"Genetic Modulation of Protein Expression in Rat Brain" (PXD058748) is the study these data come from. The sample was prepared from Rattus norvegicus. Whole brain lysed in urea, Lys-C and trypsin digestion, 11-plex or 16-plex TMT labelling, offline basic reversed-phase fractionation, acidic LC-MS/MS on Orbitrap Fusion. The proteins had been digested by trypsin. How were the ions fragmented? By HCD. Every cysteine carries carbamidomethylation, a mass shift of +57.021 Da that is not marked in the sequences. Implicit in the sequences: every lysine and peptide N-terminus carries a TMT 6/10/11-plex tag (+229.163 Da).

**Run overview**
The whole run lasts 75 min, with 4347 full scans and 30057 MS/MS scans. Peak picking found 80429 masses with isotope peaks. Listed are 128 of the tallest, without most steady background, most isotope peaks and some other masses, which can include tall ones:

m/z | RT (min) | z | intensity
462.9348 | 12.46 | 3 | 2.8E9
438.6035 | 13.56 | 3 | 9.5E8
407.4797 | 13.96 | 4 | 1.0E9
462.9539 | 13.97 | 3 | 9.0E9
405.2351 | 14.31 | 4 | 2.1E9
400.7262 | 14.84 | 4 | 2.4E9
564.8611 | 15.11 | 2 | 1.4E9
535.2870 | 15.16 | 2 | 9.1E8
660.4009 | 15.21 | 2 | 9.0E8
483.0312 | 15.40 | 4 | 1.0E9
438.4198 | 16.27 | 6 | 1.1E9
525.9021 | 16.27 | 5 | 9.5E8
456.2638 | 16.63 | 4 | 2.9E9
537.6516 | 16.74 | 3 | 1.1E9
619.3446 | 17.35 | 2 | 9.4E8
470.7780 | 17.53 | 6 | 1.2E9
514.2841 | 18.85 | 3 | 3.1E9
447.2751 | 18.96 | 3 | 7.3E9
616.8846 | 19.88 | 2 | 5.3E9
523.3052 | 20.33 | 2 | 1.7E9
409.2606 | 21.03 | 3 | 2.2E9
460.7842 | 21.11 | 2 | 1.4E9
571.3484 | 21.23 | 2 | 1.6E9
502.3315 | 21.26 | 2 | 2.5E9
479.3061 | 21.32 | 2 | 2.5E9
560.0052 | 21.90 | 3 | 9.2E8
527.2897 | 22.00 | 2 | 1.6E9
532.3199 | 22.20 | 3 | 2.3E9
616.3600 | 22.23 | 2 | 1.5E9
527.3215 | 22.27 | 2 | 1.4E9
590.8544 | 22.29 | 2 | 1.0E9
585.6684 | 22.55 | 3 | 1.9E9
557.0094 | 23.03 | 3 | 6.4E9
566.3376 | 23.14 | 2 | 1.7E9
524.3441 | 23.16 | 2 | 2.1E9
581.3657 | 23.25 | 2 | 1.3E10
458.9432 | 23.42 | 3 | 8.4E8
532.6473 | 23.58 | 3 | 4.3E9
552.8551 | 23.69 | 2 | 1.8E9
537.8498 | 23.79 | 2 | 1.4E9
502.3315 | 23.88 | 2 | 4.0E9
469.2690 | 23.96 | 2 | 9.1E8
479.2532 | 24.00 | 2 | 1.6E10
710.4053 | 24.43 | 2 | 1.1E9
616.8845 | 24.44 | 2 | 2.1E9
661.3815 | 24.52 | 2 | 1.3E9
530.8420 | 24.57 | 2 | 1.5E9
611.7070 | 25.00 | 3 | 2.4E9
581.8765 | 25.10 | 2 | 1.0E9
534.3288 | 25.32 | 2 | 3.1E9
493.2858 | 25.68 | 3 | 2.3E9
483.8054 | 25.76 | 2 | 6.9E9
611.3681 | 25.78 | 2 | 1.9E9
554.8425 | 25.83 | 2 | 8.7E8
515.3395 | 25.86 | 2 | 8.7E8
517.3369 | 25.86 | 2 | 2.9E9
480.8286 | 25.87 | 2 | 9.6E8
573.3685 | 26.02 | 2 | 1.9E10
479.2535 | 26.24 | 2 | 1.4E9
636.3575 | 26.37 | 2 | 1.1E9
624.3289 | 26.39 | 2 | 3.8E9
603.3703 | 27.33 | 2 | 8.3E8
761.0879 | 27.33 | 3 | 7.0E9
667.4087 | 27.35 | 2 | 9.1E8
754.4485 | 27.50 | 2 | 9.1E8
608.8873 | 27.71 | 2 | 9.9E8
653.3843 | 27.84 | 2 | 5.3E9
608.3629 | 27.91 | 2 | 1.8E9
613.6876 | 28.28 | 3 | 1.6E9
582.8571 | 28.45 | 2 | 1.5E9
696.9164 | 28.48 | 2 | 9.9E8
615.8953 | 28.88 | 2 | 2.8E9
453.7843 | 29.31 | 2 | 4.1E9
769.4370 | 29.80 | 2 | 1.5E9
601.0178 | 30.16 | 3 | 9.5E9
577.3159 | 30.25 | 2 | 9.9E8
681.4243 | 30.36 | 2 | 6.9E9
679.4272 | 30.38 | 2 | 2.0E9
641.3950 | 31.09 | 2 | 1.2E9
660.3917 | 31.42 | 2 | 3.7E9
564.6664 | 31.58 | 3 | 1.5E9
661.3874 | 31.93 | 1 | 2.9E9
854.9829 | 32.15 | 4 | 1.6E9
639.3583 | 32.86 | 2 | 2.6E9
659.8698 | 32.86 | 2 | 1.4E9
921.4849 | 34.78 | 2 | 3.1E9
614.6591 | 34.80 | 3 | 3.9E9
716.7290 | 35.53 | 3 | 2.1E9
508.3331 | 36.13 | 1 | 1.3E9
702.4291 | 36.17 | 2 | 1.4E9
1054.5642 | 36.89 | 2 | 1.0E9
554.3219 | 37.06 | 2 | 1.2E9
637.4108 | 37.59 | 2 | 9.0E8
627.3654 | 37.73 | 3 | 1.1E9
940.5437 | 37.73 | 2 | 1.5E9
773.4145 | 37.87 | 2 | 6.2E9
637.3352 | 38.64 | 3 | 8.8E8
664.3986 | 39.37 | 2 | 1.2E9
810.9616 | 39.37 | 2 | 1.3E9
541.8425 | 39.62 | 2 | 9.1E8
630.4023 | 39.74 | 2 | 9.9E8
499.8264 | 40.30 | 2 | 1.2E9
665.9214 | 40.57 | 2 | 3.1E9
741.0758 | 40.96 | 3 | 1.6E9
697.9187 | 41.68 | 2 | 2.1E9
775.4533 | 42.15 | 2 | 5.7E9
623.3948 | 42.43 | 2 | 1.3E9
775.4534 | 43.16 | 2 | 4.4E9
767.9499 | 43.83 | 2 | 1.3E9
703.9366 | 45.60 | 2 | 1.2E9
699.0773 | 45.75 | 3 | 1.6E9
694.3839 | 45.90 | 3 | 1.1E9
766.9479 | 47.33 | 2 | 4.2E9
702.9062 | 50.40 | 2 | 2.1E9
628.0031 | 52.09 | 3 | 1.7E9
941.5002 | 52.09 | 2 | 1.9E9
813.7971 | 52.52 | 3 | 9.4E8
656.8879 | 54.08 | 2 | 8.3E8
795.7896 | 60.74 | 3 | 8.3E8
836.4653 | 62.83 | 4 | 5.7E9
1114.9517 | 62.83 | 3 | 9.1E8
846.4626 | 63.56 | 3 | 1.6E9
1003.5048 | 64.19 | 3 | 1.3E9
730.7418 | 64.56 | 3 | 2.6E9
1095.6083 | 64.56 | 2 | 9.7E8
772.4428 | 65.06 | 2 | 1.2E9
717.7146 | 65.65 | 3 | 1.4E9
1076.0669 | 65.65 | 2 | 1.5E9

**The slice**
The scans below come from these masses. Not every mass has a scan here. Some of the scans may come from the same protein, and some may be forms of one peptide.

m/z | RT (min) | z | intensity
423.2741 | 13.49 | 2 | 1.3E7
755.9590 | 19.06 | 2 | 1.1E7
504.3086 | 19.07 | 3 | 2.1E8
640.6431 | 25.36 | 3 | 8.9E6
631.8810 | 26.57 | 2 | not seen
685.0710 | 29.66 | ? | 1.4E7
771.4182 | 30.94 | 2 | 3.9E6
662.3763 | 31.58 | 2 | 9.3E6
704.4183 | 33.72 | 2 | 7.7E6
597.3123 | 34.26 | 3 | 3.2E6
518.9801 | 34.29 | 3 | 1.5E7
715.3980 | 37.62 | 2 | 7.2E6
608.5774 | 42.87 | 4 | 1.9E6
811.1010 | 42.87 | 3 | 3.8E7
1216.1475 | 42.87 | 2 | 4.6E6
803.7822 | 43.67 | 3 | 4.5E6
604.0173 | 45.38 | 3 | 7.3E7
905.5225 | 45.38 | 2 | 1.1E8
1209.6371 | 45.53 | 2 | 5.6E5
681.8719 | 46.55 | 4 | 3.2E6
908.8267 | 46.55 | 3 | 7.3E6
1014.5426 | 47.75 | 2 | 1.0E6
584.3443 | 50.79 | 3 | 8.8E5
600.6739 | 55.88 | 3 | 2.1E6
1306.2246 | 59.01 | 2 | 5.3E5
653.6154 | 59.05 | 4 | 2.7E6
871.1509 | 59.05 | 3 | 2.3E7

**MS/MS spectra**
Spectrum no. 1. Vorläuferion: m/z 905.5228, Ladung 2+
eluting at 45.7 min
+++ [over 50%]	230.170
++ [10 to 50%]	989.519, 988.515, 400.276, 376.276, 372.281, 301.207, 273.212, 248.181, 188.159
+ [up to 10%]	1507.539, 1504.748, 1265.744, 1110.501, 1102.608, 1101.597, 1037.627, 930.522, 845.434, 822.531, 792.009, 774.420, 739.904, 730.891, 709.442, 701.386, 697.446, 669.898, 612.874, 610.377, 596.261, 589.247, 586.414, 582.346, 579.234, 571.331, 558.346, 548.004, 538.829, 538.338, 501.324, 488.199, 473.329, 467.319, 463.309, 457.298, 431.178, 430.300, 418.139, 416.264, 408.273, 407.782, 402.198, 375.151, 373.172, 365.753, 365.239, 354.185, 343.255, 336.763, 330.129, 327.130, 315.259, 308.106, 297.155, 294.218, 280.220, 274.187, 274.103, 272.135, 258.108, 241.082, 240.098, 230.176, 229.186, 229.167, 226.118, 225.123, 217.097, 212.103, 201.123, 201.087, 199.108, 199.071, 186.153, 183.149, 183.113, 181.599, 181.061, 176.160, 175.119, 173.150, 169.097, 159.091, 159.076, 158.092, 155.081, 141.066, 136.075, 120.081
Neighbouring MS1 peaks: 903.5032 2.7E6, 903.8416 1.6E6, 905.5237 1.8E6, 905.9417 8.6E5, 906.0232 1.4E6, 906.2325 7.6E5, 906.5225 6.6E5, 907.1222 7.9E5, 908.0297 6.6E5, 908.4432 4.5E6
Call: AVTGTDVDIVFSK - 99%
Assigned peaks: imm F (120.081); tag ion (230.170); a(1) (273.212); GTD internal (274.103); b(1) (301.207); DVD internal (330.129); a(2) (372.281); GTDV internal (373.172); TGTD internal (375.151); y(1) (376.276); b(2) (400.276); TDVD internal (431.178); y(2) (463.309); a(3) (473.329); b(3) (501.324); b(4) (558.346); y(3) (610.377); y(4) (709.442); b(6) (774.420); y(5) (822.531); b(8) (988.515); b(9) (1101.597); b(9) 13C (1102.608)

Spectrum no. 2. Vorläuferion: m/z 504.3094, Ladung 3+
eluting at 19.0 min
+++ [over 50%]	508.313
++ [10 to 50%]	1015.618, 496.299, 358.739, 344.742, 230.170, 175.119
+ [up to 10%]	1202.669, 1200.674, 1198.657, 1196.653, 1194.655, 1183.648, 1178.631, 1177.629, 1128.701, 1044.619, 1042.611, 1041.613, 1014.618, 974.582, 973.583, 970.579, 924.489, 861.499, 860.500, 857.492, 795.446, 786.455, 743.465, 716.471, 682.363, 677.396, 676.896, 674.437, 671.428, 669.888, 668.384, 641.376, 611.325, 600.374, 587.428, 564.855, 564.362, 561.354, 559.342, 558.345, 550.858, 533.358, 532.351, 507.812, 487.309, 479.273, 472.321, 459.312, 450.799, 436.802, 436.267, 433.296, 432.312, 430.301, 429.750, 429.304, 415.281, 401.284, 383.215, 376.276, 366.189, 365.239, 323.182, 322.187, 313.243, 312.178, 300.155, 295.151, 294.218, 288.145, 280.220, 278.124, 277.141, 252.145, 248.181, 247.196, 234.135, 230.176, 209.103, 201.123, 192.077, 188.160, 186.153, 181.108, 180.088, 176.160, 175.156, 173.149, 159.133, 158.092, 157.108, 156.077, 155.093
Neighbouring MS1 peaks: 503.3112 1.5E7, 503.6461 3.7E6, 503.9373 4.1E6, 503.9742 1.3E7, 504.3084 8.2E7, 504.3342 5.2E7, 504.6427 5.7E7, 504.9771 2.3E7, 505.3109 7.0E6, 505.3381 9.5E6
Call: KELADIAHR - 99%
Assigned peaks: y(1)-H2O (157.108); y(1)-NH3 (158.092); y(1) (175.119); AH-CO internal (181.108); AH internal (209.103); tag ion (230.170); b(1)++ (294.218); y(2)-NH3 (295.151); LAD internal (300.155); y(2) (312.178); IAH internal (322.187); b(2)++ (358.739); y(3)-NH3 (366.189); y(3) (383.215); b(3)++ (415.281); b(4)++ (450.799); y(4)-NH3 (479.273); y(4) (496.299); b(5)++ (508.313); b(6)++ (564.855); b(1) (587.428); b(7)++ (600.374); y(5) (611.325); y(6) (682.363); b(2) (716.471); y(7) (795.446); y(8) (924.489); b(5) (1015.618); b(6) (1128.701)

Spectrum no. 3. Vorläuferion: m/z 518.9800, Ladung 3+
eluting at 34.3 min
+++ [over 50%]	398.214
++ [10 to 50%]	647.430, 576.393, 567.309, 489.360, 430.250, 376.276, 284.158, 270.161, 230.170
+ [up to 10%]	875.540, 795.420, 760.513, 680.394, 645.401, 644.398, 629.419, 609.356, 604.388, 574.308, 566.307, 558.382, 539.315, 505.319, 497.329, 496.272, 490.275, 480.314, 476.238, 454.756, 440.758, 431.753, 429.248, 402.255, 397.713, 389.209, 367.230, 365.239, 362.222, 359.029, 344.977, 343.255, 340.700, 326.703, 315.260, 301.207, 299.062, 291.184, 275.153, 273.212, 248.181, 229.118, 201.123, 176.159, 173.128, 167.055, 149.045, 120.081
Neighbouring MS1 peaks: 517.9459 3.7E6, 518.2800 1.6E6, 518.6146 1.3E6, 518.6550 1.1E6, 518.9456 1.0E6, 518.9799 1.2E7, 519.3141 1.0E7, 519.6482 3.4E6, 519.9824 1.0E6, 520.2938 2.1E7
Call: AEHLDLASLK - 99%
Assigned peaks: SL-CO internal (173.128); SL internal (201.123); LD internal (229.118); tag ion (230.170); a(1) (273.212); b(3)-H2O++ (275.153); b(3)++ (284.158); b(1) (301.207); b(4)++ (340.700); y(1) (376.276); b(5)-H2O++ (389.209); b(5)++ (398.214); a(2) (402.255); b(2) (430.250); b(6)++ (454.756); y(2) (489.360); b(7)++ (490.275); a(3) (539.315); y(3)-H2O (558.382); b(3) (567.309); y(3) (576.393); y(4)-H2O (629.419); y(4) (647.430); b(4) (680.394); y(5) (760.513); b(5) (795.420); y(6) (875.540)

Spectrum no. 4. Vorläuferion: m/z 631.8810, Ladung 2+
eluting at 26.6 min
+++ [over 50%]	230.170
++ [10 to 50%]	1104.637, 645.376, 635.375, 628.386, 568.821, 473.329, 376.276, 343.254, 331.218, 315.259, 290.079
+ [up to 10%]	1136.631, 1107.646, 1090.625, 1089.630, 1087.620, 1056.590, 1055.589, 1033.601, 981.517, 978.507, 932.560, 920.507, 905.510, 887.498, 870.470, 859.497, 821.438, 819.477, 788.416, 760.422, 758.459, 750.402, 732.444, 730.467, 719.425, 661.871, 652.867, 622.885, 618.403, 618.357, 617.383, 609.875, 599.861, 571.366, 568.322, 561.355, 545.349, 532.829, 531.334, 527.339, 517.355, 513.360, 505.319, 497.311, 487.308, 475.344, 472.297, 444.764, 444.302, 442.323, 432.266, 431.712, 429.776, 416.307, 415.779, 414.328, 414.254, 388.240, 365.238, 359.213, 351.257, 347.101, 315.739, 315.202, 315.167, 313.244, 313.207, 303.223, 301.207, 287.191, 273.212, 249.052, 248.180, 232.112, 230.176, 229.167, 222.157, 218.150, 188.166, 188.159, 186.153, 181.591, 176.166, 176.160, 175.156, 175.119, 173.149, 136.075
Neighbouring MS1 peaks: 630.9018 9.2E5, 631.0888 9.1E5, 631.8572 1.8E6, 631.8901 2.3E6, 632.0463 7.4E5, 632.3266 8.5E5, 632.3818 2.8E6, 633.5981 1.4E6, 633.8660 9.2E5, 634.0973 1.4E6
Call: LVADCVK - 99%
Assigned peaks: tag ion (230.170); a(1) (315.259); b(1) (343.254); ADC internal (347.101); y(1) (376.276); a(2) (414.328); b(2) (442.323); y(2) (475.344); b(3) (513.360); b(4) (628.386); y(3) (635.375); y(4) (750.402); a(5) (760.422); b(5) (788.416); y(5) (821.438); y(6) (920.507)
Another precursor seems to contribute: TLSNLEK/2 at m/z 631.89, with b(2) (444.302); y(2) (505.319); b(3) (531.334); y(3) (618.403); b(4) (645.376); y(4) (732.444); b(5) (758.459); y(5) (819.477); b(6) (887.498); y(6) (932.560)

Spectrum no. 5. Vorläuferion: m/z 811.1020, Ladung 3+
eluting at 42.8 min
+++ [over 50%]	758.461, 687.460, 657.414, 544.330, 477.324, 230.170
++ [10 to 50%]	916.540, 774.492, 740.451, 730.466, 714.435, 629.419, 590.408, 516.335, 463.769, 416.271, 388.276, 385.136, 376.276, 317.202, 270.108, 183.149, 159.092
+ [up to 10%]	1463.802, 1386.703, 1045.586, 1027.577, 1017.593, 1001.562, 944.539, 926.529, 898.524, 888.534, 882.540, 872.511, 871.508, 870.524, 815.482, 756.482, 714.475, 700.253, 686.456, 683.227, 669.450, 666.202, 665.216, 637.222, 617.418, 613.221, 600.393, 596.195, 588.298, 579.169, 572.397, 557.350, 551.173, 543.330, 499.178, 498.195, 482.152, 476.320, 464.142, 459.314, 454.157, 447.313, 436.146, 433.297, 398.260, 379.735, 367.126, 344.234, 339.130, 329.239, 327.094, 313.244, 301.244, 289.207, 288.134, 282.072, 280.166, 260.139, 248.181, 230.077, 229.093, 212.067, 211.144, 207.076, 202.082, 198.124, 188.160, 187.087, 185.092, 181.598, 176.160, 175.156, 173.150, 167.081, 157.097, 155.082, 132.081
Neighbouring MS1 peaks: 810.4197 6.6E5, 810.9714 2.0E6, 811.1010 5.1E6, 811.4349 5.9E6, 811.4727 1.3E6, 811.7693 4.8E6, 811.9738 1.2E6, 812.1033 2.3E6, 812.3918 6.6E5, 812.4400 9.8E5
Call: SVQLTWTPGDDNNSPITK - 99%
Assigned peaks: PG internal (155.082); SP-CO internal (157.097); imm W (159.092); SP-H2O internal (167.081); PI-CO internal (183.149); SP internal (185.092); NS internal (202.082); PI internal (211.144); NN internal (229.093); DN internal (230.077); tag ion (230.170); TW-CO internal (260.139); PGD internal (270.108); TW internal (288.134); a(1) (289.207); b(1) (317.202); y(4)++ (344.234); y(1) (376.276); PGDD internal (385.136); a(2) (388.276); b(2)-H2O (398.260); b(2) (416.271); y(2)-H2O (459.314); y(2) (477.324); PGDDN internal (499.178); a(3) (516.335); b(3) (544.330); y(3)-H2O (572.397); y(3) (590.408); PGDDNN internal (613.221); a(4) (629.419); b(4) (657.414); y(4)-H2O (669.450); y(4) (687.460); a(5) (730.466); b(5)-H2O (740.451); y(5)-H2O (756.482); b(5) (758.461); y(5) (774.492); y(6)-H2O (870.524); y(6)-NH3 (871.508); y(6)-NH3 13C (872.511); y(6) (888.534); a(6) (916.540); b(6)-H2O (926.529); b(6) (944.539); a(7) (1017.593); b(7)-H2O (1027.577); b(7) (1045.586); y(11) (1386.703)

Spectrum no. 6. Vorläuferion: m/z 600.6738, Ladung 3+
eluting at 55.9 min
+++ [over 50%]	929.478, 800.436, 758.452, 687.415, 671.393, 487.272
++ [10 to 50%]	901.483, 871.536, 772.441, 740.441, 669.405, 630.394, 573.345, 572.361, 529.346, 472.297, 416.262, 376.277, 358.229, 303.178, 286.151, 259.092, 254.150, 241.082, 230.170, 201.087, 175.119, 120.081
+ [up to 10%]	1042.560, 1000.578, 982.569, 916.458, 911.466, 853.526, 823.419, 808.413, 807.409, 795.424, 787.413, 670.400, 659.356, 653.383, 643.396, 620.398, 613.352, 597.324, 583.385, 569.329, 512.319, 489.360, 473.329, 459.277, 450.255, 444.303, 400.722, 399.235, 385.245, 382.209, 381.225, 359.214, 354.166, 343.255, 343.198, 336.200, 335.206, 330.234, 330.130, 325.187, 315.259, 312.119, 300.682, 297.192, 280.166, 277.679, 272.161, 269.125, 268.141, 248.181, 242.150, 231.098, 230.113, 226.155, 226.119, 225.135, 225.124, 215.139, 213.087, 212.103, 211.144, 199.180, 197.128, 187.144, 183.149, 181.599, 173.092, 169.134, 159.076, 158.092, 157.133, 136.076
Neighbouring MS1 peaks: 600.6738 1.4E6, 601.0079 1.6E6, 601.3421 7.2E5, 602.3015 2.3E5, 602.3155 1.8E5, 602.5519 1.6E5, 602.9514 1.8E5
Call: QELAEELAGTILQR - 99%
Assigned peaks: y(1)-NH3 (158.092); GT internal (159.076); AE-CO internal (173.092); y(1) (175.119); TI-CO internal (187.144); TI-H2O internal (197.128); AE internal (201.087); AGT-H2O internal (212.103); TI internal (215.139); AGT internal (230.113); tag ion (230.170); EE-CO internal (231.098); EE-H2O internal (241.082); LQ internal (242.150); GTI-H2O internal (254.150); EE internal (259.092); GTI internal (272.161); y(2)-NH3 (286.151); y(2) (303.178); AEE-H2O internal (312.119); AEE internal (330.130); a(1) (330.234); y(6)-H2O++ (335.206); LAGT internal (343.198); b(1) (358.229); GTIL internal (385.245); y(3)-NH3 (399.235); y(3) (416.262); a(2) (459.277); b(2) (487.272); y(4)-NH3 (512.319); y(4) (529.346); a(3) (572.361); y(5) (630.394); a(4) (643.396); b(4)-H2O (653.383); y(6)-H2O (669.405); b(4) (671.393); y(6) (687.415); y(7)-H2O (740.441); y(7) (758.452); a(5) (772.441); b(5) (800.436); y(8)-H2O (853.526); y(8) (871.536); a(6) (901.483); b(6)-H2O (911.466); b(6) (929.478); y(9)-H2O (982.569); y(9) (1000.578); b(7) (1042.560)

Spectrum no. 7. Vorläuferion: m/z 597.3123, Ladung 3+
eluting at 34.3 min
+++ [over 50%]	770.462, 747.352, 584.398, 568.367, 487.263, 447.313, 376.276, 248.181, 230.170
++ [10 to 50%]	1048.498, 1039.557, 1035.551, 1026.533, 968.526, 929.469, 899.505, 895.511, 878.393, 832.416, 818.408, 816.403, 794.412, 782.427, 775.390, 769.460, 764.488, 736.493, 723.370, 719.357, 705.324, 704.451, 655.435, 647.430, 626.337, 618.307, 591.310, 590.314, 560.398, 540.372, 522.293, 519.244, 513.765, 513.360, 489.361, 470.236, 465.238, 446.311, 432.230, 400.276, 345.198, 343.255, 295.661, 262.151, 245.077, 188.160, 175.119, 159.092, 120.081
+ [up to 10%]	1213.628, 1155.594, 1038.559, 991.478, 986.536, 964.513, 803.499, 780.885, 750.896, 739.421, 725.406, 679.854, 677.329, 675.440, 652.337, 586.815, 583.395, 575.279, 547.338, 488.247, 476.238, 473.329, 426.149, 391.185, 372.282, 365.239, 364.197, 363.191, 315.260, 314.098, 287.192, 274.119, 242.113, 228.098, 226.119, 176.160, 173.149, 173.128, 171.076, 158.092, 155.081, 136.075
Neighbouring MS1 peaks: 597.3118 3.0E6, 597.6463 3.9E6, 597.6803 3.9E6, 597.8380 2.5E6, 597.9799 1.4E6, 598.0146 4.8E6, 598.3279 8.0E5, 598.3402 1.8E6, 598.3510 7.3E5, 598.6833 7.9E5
Call: DSWEMLGVRPGASR - 99%
Assigned peaks: y(1)-NH3 (158.092); imm W (159.092); y(1) (175.119); PGA internal (226.119); tag ion (230.170); y(2) (262.151); b(1) (345.198); b(2) (432.230); y(5)-NH3 (470.236); y(5) (487.263); y(10)++ (522.293); y(11)++ (586.815); a(3) (590.314); p-H2O+++ (591.310); b(3) (618.307); y(6)-NH3 (626.337); b(9)++ (652.337); y(12)++ (679.854); a(4) (719.357); y(13)++ (723.370); y(7)-NH3 (725.406); b(4) (747.352); y(8)-NH3 (782.427); b(5) (878.393); y(9)-NH3 (895.511); b(6) (991.478); b(7) (1048.498); y(11)-NH3 (1155.594)

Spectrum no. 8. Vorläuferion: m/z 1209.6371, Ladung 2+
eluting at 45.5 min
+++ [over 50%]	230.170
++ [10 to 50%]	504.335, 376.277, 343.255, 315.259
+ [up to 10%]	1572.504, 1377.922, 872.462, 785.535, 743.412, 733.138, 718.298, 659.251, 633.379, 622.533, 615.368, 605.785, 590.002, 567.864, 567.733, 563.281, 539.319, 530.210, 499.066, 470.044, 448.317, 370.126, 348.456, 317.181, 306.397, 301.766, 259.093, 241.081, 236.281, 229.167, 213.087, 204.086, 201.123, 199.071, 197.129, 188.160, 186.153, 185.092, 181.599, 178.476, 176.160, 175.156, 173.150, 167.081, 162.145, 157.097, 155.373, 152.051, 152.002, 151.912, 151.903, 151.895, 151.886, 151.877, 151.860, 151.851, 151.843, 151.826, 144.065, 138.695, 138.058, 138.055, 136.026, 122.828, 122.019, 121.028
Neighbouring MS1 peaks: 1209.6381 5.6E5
Call: LPSSEEEESLDINIEGAK - 90%
Assigned peaks: tag ion (230.170); a(1) (315.259); b(1) (343.255); y(1) (376.277); y(3) (504.335); PSSEE internal (530.210); y(4)-H2O (615.368); y(4) (633.379); PSSEEE internal (659.251); b(5) (743.412); b(6) (872.462)

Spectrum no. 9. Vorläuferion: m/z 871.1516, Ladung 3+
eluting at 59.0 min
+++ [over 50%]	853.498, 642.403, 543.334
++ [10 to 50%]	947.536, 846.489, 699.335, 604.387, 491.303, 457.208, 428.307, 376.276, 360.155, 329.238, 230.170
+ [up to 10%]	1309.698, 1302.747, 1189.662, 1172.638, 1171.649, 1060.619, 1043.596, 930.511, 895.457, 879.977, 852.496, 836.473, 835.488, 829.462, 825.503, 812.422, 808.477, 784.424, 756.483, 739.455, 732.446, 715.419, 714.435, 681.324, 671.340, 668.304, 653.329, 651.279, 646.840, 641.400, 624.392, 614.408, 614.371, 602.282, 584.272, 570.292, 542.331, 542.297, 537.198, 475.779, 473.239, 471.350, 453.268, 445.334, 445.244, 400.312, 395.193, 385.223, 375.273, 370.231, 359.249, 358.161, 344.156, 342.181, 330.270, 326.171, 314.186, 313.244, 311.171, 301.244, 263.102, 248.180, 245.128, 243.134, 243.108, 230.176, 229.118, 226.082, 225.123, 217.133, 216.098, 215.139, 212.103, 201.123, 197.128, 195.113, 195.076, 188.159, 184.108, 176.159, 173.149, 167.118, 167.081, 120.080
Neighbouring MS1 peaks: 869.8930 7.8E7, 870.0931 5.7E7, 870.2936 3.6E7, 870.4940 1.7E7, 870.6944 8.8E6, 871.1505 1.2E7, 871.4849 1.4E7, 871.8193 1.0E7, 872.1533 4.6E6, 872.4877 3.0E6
Call: VVDVPNPPFDLELTNQLDK - 99%
Assigned peaks: imm F (120.080); PP-CO internal (167.118); PN-CO internal (184.108); PP internal (195.113); VP internal (197.128); DL-CO internal (201.123); PN internal (212.103); LT internal (215.139); TN internal (216.098); PF-CO internal (217.133); LE-H2O internal (225.123); DL internal (229.118); tag ion (230.170); NQ internal (243.108); LE internal (243.134); PF internal (245.128); FD internal (263.102); a(1) (301.244); VPN internal (311.171); b(1) (329.238); PPF internal (342.181); TNQ internal (344.156); DLE internal (358.161); y(1)-NH3 (359.249); PFD internal (360.155); y(1) (376.276); a(2) (400.312); b(2) (428.307); PPFD internal (457.208); PFDL internal (473.239); y(2) (491.303); b(3) (543.334); PPFDL internal (570.292); PFDLE internal (602.282); y(3) (604.387); a(4) (614.408); b(4)-H2O (624.392); b(4) (642.403); PNPPFD internal (668.304); PPFDLE internal (699.335); y(4)-H2O (714.435); y(4)-NH3 (715.419); y(4) (732.446); b(5) (739.455); a(6) (825.503); y(5)-NH3 (829.462); b(6)-H2O (835.488); b(6)-NH3 (836.473); y(5) (846.489); b(6) (853.498); y(13)++ (879.977); y(6)-NH3 (930.511); y(6) (947.536); y(7)-NH3 (1043.596); y(7) (1060.619); y(8)-H2O (1171.649); y(8)-NH3 (1172.638); y(8) (1189.662); y(9) (1302.747); b(10) (1309.698)

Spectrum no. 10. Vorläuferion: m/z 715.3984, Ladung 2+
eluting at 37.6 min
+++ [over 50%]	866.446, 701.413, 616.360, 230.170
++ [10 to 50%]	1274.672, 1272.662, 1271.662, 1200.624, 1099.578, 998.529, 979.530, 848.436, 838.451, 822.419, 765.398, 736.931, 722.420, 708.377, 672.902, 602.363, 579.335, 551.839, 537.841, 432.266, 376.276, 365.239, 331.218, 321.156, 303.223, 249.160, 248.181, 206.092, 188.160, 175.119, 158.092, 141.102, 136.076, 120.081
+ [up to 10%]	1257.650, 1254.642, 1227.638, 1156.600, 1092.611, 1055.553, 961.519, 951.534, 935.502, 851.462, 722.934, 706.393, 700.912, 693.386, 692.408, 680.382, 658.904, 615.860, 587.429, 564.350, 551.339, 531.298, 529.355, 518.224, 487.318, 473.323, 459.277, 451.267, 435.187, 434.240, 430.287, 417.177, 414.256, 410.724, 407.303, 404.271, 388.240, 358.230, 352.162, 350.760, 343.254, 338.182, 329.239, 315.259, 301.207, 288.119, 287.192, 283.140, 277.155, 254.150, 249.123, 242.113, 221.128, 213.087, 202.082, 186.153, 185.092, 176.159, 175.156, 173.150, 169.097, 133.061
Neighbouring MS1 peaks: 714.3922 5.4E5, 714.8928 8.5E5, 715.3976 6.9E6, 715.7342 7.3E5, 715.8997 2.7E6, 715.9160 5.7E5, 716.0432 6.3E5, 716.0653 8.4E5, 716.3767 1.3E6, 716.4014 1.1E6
Call: TTFEGTILYR - 99%
Assigned peaks: imm F (120.081); imm Y (136.076); y(1)-NH3 (158.092); y(1) (175.119); tag ion (230.170); EGT internal (288.119); a(1) (303.223); y(2)-NH3 (321.156); b(1) (331.218); y(2) (338.182); a(2) (404.271); b(2)-H2O (414.256); b(2) (432.266); y(3)-NH3 (434.240); TFEG internal (435.187); y(3) (451.267); a(3) (551.339); y(4) (564.350); b(3) (579.335); a(4) (680.382); p-H2O++ (706.393); b(4) (708.377); y(6) (722.420); b(5) (765.398); a(6) (838.451); b(6)-H2O (848.436); y(7) (851.462); b(6) (866.446); a(7) (951.534); b(7)-H2O (961.519); b(7) (979.530); y(8) (998.529); b(8) (1092.611); y(9) (1099.578)

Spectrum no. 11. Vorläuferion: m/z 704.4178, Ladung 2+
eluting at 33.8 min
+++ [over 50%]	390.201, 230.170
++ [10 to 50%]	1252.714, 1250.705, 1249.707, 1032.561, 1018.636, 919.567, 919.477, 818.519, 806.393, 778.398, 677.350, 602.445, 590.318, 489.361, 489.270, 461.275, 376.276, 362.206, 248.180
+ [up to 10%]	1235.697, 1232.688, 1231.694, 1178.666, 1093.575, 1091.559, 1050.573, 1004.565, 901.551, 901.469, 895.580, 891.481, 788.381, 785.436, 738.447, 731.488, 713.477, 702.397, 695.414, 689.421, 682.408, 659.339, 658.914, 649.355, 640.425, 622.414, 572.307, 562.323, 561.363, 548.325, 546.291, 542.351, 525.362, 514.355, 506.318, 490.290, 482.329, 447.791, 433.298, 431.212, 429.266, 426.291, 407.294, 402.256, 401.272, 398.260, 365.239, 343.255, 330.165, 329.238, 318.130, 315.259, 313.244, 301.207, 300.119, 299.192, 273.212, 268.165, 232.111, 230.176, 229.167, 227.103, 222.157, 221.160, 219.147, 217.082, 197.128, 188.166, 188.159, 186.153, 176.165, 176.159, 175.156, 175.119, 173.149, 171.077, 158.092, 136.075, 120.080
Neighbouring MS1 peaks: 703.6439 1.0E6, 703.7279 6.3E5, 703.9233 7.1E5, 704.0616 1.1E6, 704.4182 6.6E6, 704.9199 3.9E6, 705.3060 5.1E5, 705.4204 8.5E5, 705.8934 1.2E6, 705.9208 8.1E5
Call: CVTSELLK - 99%
Assigned peaks: SE internal (217.082); tag ion (230.170); TSE-H2O internal (300.119); TSE internal (318.130); SEL internal (330.165); a(1) (362.206); y(1) (376.276); b(1) (390.201); TSEL internal (431.212); a(2) (461.275); b(2) (489.270); y(2) (489.361); a(3) (562.323); b(3)-H2O (572.307); b(3) (590.318); y(3) (602.445); a(4) (649.355); b(4)-H2O (659.339); b(4) (677.350); p-H2O++ (695.414); y(4)-H2O (713.477); y(4) (731.488); a(5) (778.398); b(5)-H2O (788.381); b(5) (806.393); y(5) (818.519); a(6) (891.481); b(6)-H2O (901.469); y(6)-H2O (901.551); b(6) (919.477); y(6) (919.567); a(7) (1004.565); y(7) (1018.636); b(7) (1032.561)

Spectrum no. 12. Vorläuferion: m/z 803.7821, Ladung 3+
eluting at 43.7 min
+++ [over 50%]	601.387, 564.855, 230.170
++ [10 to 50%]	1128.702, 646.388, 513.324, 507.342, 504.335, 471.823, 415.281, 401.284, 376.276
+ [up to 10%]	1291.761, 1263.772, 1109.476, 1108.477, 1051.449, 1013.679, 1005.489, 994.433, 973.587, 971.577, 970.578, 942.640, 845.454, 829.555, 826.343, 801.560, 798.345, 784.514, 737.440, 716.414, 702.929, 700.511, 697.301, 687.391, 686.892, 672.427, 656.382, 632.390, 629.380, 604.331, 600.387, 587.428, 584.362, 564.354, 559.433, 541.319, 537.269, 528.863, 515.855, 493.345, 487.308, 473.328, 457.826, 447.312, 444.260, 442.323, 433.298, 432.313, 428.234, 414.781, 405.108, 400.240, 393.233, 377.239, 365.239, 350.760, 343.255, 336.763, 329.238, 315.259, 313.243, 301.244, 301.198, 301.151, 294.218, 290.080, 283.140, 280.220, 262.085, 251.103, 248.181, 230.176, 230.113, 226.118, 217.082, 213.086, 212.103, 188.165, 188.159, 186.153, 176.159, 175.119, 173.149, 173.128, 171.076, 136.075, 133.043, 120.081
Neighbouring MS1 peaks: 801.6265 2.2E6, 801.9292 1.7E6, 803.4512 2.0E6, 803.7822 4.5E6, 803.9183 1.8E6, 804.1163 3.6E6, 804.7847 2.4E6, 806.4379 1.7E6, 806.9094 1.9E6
Call: KLELADYLCEDPQK - 99%
Assigned peaks: imm C(cam) (133.043); imm Y (136.075); DP internal (213.086); PQ internal (226.118); tag ion (230.170); CE-CO internal (262.085); CE internal (290.080); b(1)++ (294.218); y(3)++ (301.198); b(2)++ (350.760); y(1) (376.276); CED internal (405.108); b(3)++ (415.281); b(4)++ (471.823); y(2)-NH3 (487.308); y(2) (504.335); b(5)++ (507.342); a(1) (559.433); b(6)++ (564.855); y(3)-NH3 (584.362); b(1) (587.428); y(3) (601.387); b(7)++ (646.388); b(2) (700.511); b(8)++ (702.929); y(4) (716.414); a(3) (801.560); b(3) (829.555); y(5) (845.454); b(4) (942.640); y(6) (1005.489); b(5) (1013.679); b(6) (1128.702); a(7) (1263.772); b(7) (1291.761)

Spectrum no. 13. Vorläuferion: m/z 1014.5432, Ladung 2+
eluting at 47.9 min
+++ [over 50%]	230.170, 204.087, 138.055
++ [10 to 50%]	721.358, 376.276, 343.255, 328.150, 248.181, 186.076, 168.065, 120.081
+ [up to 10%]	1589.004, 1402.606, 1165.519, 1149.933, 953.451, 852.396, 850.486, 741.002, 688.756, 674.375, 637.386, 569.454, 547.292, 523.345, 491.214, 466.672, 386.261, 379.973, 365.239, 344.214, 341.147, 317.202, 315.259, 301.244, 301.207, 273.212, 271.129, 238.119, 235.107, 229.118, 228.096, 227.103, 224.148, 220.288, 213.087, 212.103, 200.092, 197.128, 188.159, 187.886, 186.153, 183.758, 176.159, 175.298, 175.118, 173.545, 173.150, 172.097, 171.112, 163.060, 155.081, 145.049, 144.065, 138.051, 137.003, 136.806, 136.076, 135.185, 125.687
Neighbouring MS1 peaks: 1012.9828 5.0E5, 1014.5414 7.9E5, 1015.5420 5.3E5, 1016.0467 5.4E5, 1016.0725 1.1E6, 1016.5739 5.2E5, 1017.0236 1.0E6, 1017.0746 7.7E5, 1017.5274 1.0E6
Call: STESSMTPDLLNFK - 90%
Assigned peaks: imm F (120.081); tag ion (230.170); b(1) (317.202); y(1) (376.276); y(2) (523.345); b(3) (547.292); y(3) (637.386); b(5) (721.358); b(6) (852.396); b(7) (953.451); b(9) (1165.519)

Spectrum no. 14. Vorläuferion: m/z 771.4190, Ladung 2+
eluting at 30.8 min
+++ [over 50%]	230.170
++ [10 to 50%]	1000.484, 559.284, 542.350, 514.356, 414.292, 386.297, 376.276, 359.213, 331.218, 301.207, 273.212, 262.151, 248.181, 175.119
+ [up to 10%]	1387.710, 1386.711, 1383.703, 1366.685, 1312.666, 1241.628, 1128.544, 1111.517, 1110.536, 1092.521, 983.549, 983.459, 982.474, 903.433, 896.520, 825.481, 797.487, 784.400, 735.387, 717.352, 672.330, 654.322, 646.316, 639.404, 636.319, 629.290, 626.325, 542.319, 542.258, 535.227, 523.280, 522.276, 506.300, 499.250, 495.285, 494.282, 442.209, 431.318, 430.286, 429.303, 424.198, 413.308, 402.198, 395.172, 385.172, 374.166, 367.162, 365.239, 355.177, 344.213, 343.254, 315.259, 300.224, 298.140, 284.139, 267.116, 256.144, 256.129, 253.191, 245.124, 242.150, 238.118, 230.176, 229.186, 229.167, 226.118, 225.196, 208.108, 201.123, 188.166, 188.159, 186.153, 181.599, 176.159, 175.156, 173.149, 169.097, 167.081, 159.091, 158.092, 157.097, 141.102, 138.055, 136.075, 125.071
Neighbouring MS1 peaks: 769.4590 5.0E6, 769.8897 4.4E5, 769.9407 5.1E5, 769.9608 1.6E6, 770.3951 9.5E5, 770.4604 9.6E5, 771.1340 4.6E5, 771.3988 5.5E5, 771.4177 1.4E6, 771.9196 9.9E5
Call: ALQPWASPAESR - 99%
Assigned peaks: PA-CO internal (141.102); y(1)-NH3 (158.092); imm W (159.091); PA internal (169.097); y(1) (175.119); QP internal (226.118); tag ion (230.170); ASP-H2O internal (238.118); LQ internal (242.150); y(2)-NH3 (245.124); ASP internal (256.129); PW-CO internal (256.144); y(2) (262.151); a(1) (273.212); PW internal (284.139); PAE internal (298.140); b(1) (301.207); PWA internal (355.177); y(3)-NH3 (374.166); SPAE internal (385.172); a(2) (386.297); b(2) (414.292); PWAS internal (442.209); a(3) (514.356); y(5)-NH3 (542.258); b(3) (542.350); y(5) (559.284); y(6)-NH3 (629.290); b(4) (639.404); y(6) (646.316); y(7) (717.352); a(5) (797.487); b(5) (825.481); b(6) (896.520); y(8) (903.433); y(9)-H2O (982.474); y(9)-NH3 (983.459); b(7) (983.549); y(9) (1000.484); y(10)-H2O (1110.536); y(10)-NH3 (1111.517); y(10) (1128.544); y(11) (1241.628)

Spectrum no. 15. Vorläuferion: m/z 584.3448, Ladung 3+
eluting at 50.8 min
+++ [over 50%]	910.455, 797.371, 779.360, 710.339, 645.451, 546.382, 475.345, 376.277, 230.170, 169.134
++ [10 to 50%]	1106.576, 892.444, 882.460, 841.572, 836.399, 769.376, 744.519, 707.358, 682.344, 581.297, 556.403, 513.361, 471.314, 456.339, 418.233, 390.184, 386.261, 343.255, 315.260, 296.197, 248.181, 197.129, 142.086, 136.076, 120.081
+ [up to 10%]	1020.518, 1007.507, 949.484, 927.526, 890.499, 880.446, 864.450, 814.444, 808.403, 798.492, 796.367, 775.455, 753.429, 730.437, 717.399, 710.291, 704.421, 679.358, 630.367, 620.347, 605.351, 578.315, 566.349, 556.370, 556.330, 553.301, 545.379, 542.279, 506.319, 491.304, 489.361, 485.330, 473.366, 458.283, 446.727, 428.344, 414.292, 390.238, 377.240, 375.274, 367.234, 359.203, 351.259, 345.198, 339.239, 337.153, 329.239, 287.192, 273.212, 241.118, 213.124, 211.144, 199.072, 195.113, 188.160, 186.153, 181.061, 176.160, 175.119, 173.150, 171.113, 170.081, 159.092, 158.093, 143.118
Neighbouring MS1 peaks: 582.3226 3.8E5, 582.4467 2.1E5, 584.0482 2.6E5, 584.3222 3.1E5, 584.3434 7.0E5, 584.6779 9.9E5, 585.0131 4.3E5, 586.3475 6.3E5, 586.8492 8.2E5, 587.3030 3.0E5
Call: GMYESLPVVAVK - 99%
Assigned peaks: imm Y (136.076); VA-CO internal (143.118); PV-CO internal (169.134); VA internal (171.113); PV internal (197.129); LP internal (211.144); tag ion (230.170); b(1) (287.192); PVV internal (296.197); PVVA internal (367.234); y(1) (376.277); a(2) (390.238); b(2) (418.233); y(2) (475.345); y(3) (546.382); a(3) (553.301); b(3) (581.297); y(4) (645.451); a(4) (682.344); b(4) (710.339); y(5) (744.519); a(5) (769.376); b(5)-H2O (779.360); b(5) (797.371); y(6) (841.572); a(6) (882.460); b(6)-H2O (892.444); b(6) (910.455); b(7) (1007.507); b(8) (1106.576)

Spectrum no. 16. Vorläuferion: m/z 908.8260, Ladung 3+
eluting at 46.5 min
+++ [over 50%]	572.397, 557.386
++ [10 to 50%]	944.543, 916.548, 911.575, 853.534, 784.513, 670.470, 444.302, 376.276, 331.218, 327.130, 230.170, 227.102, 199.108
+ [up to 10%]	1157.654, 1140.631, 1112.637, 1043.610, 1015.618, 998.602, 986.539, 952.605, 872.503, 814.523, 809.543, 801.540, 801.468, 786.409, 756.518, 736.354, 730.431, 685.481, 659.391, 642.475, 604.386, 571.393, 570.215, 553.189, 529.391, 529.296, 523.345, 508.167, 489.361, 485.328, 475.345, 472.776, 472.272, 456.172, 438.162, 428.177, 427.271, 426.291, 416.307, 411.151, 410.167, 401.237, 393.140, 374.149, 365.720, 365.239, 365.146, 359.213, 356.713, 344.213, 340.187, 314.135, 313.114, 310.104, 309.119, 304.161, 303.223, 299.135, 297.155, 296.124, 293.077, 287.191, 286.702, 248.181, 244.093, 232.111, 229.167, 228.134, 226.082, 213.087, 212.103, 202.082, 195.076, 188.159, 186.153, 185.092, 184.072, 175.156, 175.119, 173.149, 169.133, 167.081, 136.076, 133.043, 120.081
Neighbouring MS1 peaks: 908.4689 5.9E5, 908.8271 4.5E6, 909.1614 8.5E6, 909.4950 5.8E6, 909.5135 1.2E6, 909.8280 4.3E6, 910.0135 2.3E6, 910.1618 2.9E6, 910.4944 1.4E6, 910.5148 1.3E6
Call: TLILNCVNPDNENSPEIPVK - 99%
Assigned peaks: imm C(cam) (133.043); SP-H2O internal (167.081); NS-H2O internal (184.072); SP internal (185.092); PE-CO internal (199.108); NS internal (202.082); NP internal (212.103); PD internal (213.087); NE-H2O internal (226.082); PE internal (227.102); LN internal (228.134); tag ion (230.170); NE internal (244.093); y(3)++ (286.702); SPE-H2O internal (296.124); NSP internal (299.135); a(1) (303.223); SPE internal (314.135); NPD internal (327.130); b(1) (331.218); PEI internal (340.187); NCV internal (374.149); y(1) (376.276); a(2) (416.307); b(2)-H2O (426.291); ENSP internal (428.177); b(2) (444.302); PDNE internal (456.172); y(2) (475.345); a(3) (529.391); b(3) (557.386); PDNEN internal (570.215); y(3) (572.397); a(4) (642.475); b(4) (670.470); y(4) (685.481); a(5) (756.518); b(5) (784.513); y(5) (814.523); y(6) (911.575); a(6) (916.548); b(6) (944.543); y(7) (998.602); a(7) (1015.618); b(7) (1043.610); b(8)-NH3 (1140.631); b(8) (1157.654)

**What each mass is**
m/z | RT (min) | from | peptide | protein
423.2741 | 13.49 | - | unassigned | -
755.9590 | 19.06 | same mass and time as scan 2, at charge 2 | KELADIAHR | Aldoa
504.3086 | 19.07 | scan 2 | KELADIAHR | Aldoa
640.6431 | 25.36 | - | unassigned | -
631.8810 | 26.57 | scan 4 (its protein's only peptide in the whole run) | LVADCVK | Raf1 (rests on one peptide)
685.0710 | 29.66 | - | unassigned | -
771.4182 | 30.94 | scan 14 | ALQPWASPAESR | Mprip
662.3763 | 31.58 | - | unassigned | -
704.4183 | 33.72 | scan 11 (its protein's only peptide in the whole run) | CVTSELLK | Eif3g (rests on one peptide)
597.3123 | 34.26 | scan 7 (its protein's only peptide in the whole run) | DSWEMLGVRPGASR | Dnajc27 (rests on one peptide)
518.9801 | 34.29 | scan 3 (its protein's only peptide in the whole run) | AEHLDLASLK | Retinol dehydrogenase 13 (A0A8I6AG15) (rests on one peptide)
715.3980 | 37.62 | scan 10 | TTFEGTILYR | Sh3kbp1
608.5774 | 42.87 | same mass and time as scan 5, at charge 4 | SVQLTWTPGDDNNSPITK | Nrcam
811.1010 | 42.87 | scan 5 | SVQLTWTPGDDNNSPITK | Nrcam
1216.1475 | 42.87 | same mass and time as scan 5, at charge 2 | SVQLTWTPGDDNNSPITK | Nrcam
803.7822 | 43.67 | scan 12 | KLELADYLCEDPQK | Inf2
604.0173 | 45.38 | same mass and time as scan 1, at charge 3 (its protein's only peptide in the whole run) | AVTGTDVDIVFSK | Tppp3 (rests on one peptide)
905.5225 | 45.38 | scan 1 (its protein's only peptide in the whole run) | AVTGTDVDIVFSK | Tppp3 (rests on one peptide)
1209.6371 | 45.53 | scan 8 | LPSSEEEESLDINIEGAK | A1i3 (or a close relative)
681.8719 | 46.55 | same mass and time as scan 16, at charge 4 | TLILNCVNPDNENSPEIPVK | a variant or close relative of Plxna4
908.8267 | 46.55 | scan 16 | TLILNCVNPDNENSPEIPVK | a variant or close relative of Plxna4
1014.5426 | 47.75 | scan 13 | STESSMTPDLLNFK | Mprip
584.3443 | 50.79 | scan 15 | GMYESLPVVAVK | A1i3
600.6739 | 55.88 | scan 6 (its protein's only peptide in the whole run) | QELAEELAGTILQR | Myrip (rests on one peptide)
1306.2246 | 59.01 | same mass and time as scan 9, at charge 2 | VVDVPNPPFDLELTNQLDK | a variant or close relative of Nrcam
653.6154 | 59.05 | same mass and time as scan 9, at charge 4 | VVDVPNPPFDLELTNQLDK | a variant or close relative of Nrcam
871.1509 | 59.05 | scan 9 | VVDVPNPPFDLELTNQLDK | a variant or close relative of Nrcam

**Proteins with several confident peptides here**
- Scans 5 and 9: 2 peptides of Neuronal cell adhesion molecule (Nrcam, P97686) or of its close relatives.
- Scans 8 and 15: 2 peptides of Alpha-1-inhibitor 3 (A1i3, P14046). These scans cover residues 94-111 and 701-712 of its 1477 residues. 1 of the peptides could also come from a close relative.
- Scans 13 and 14: 2 peptides of Myosin phosphatase Rho interacting protein (Mprip, A0A0G2JUR5). These scans cover residues 499-512 and 1517-1528 of its 2428 residues.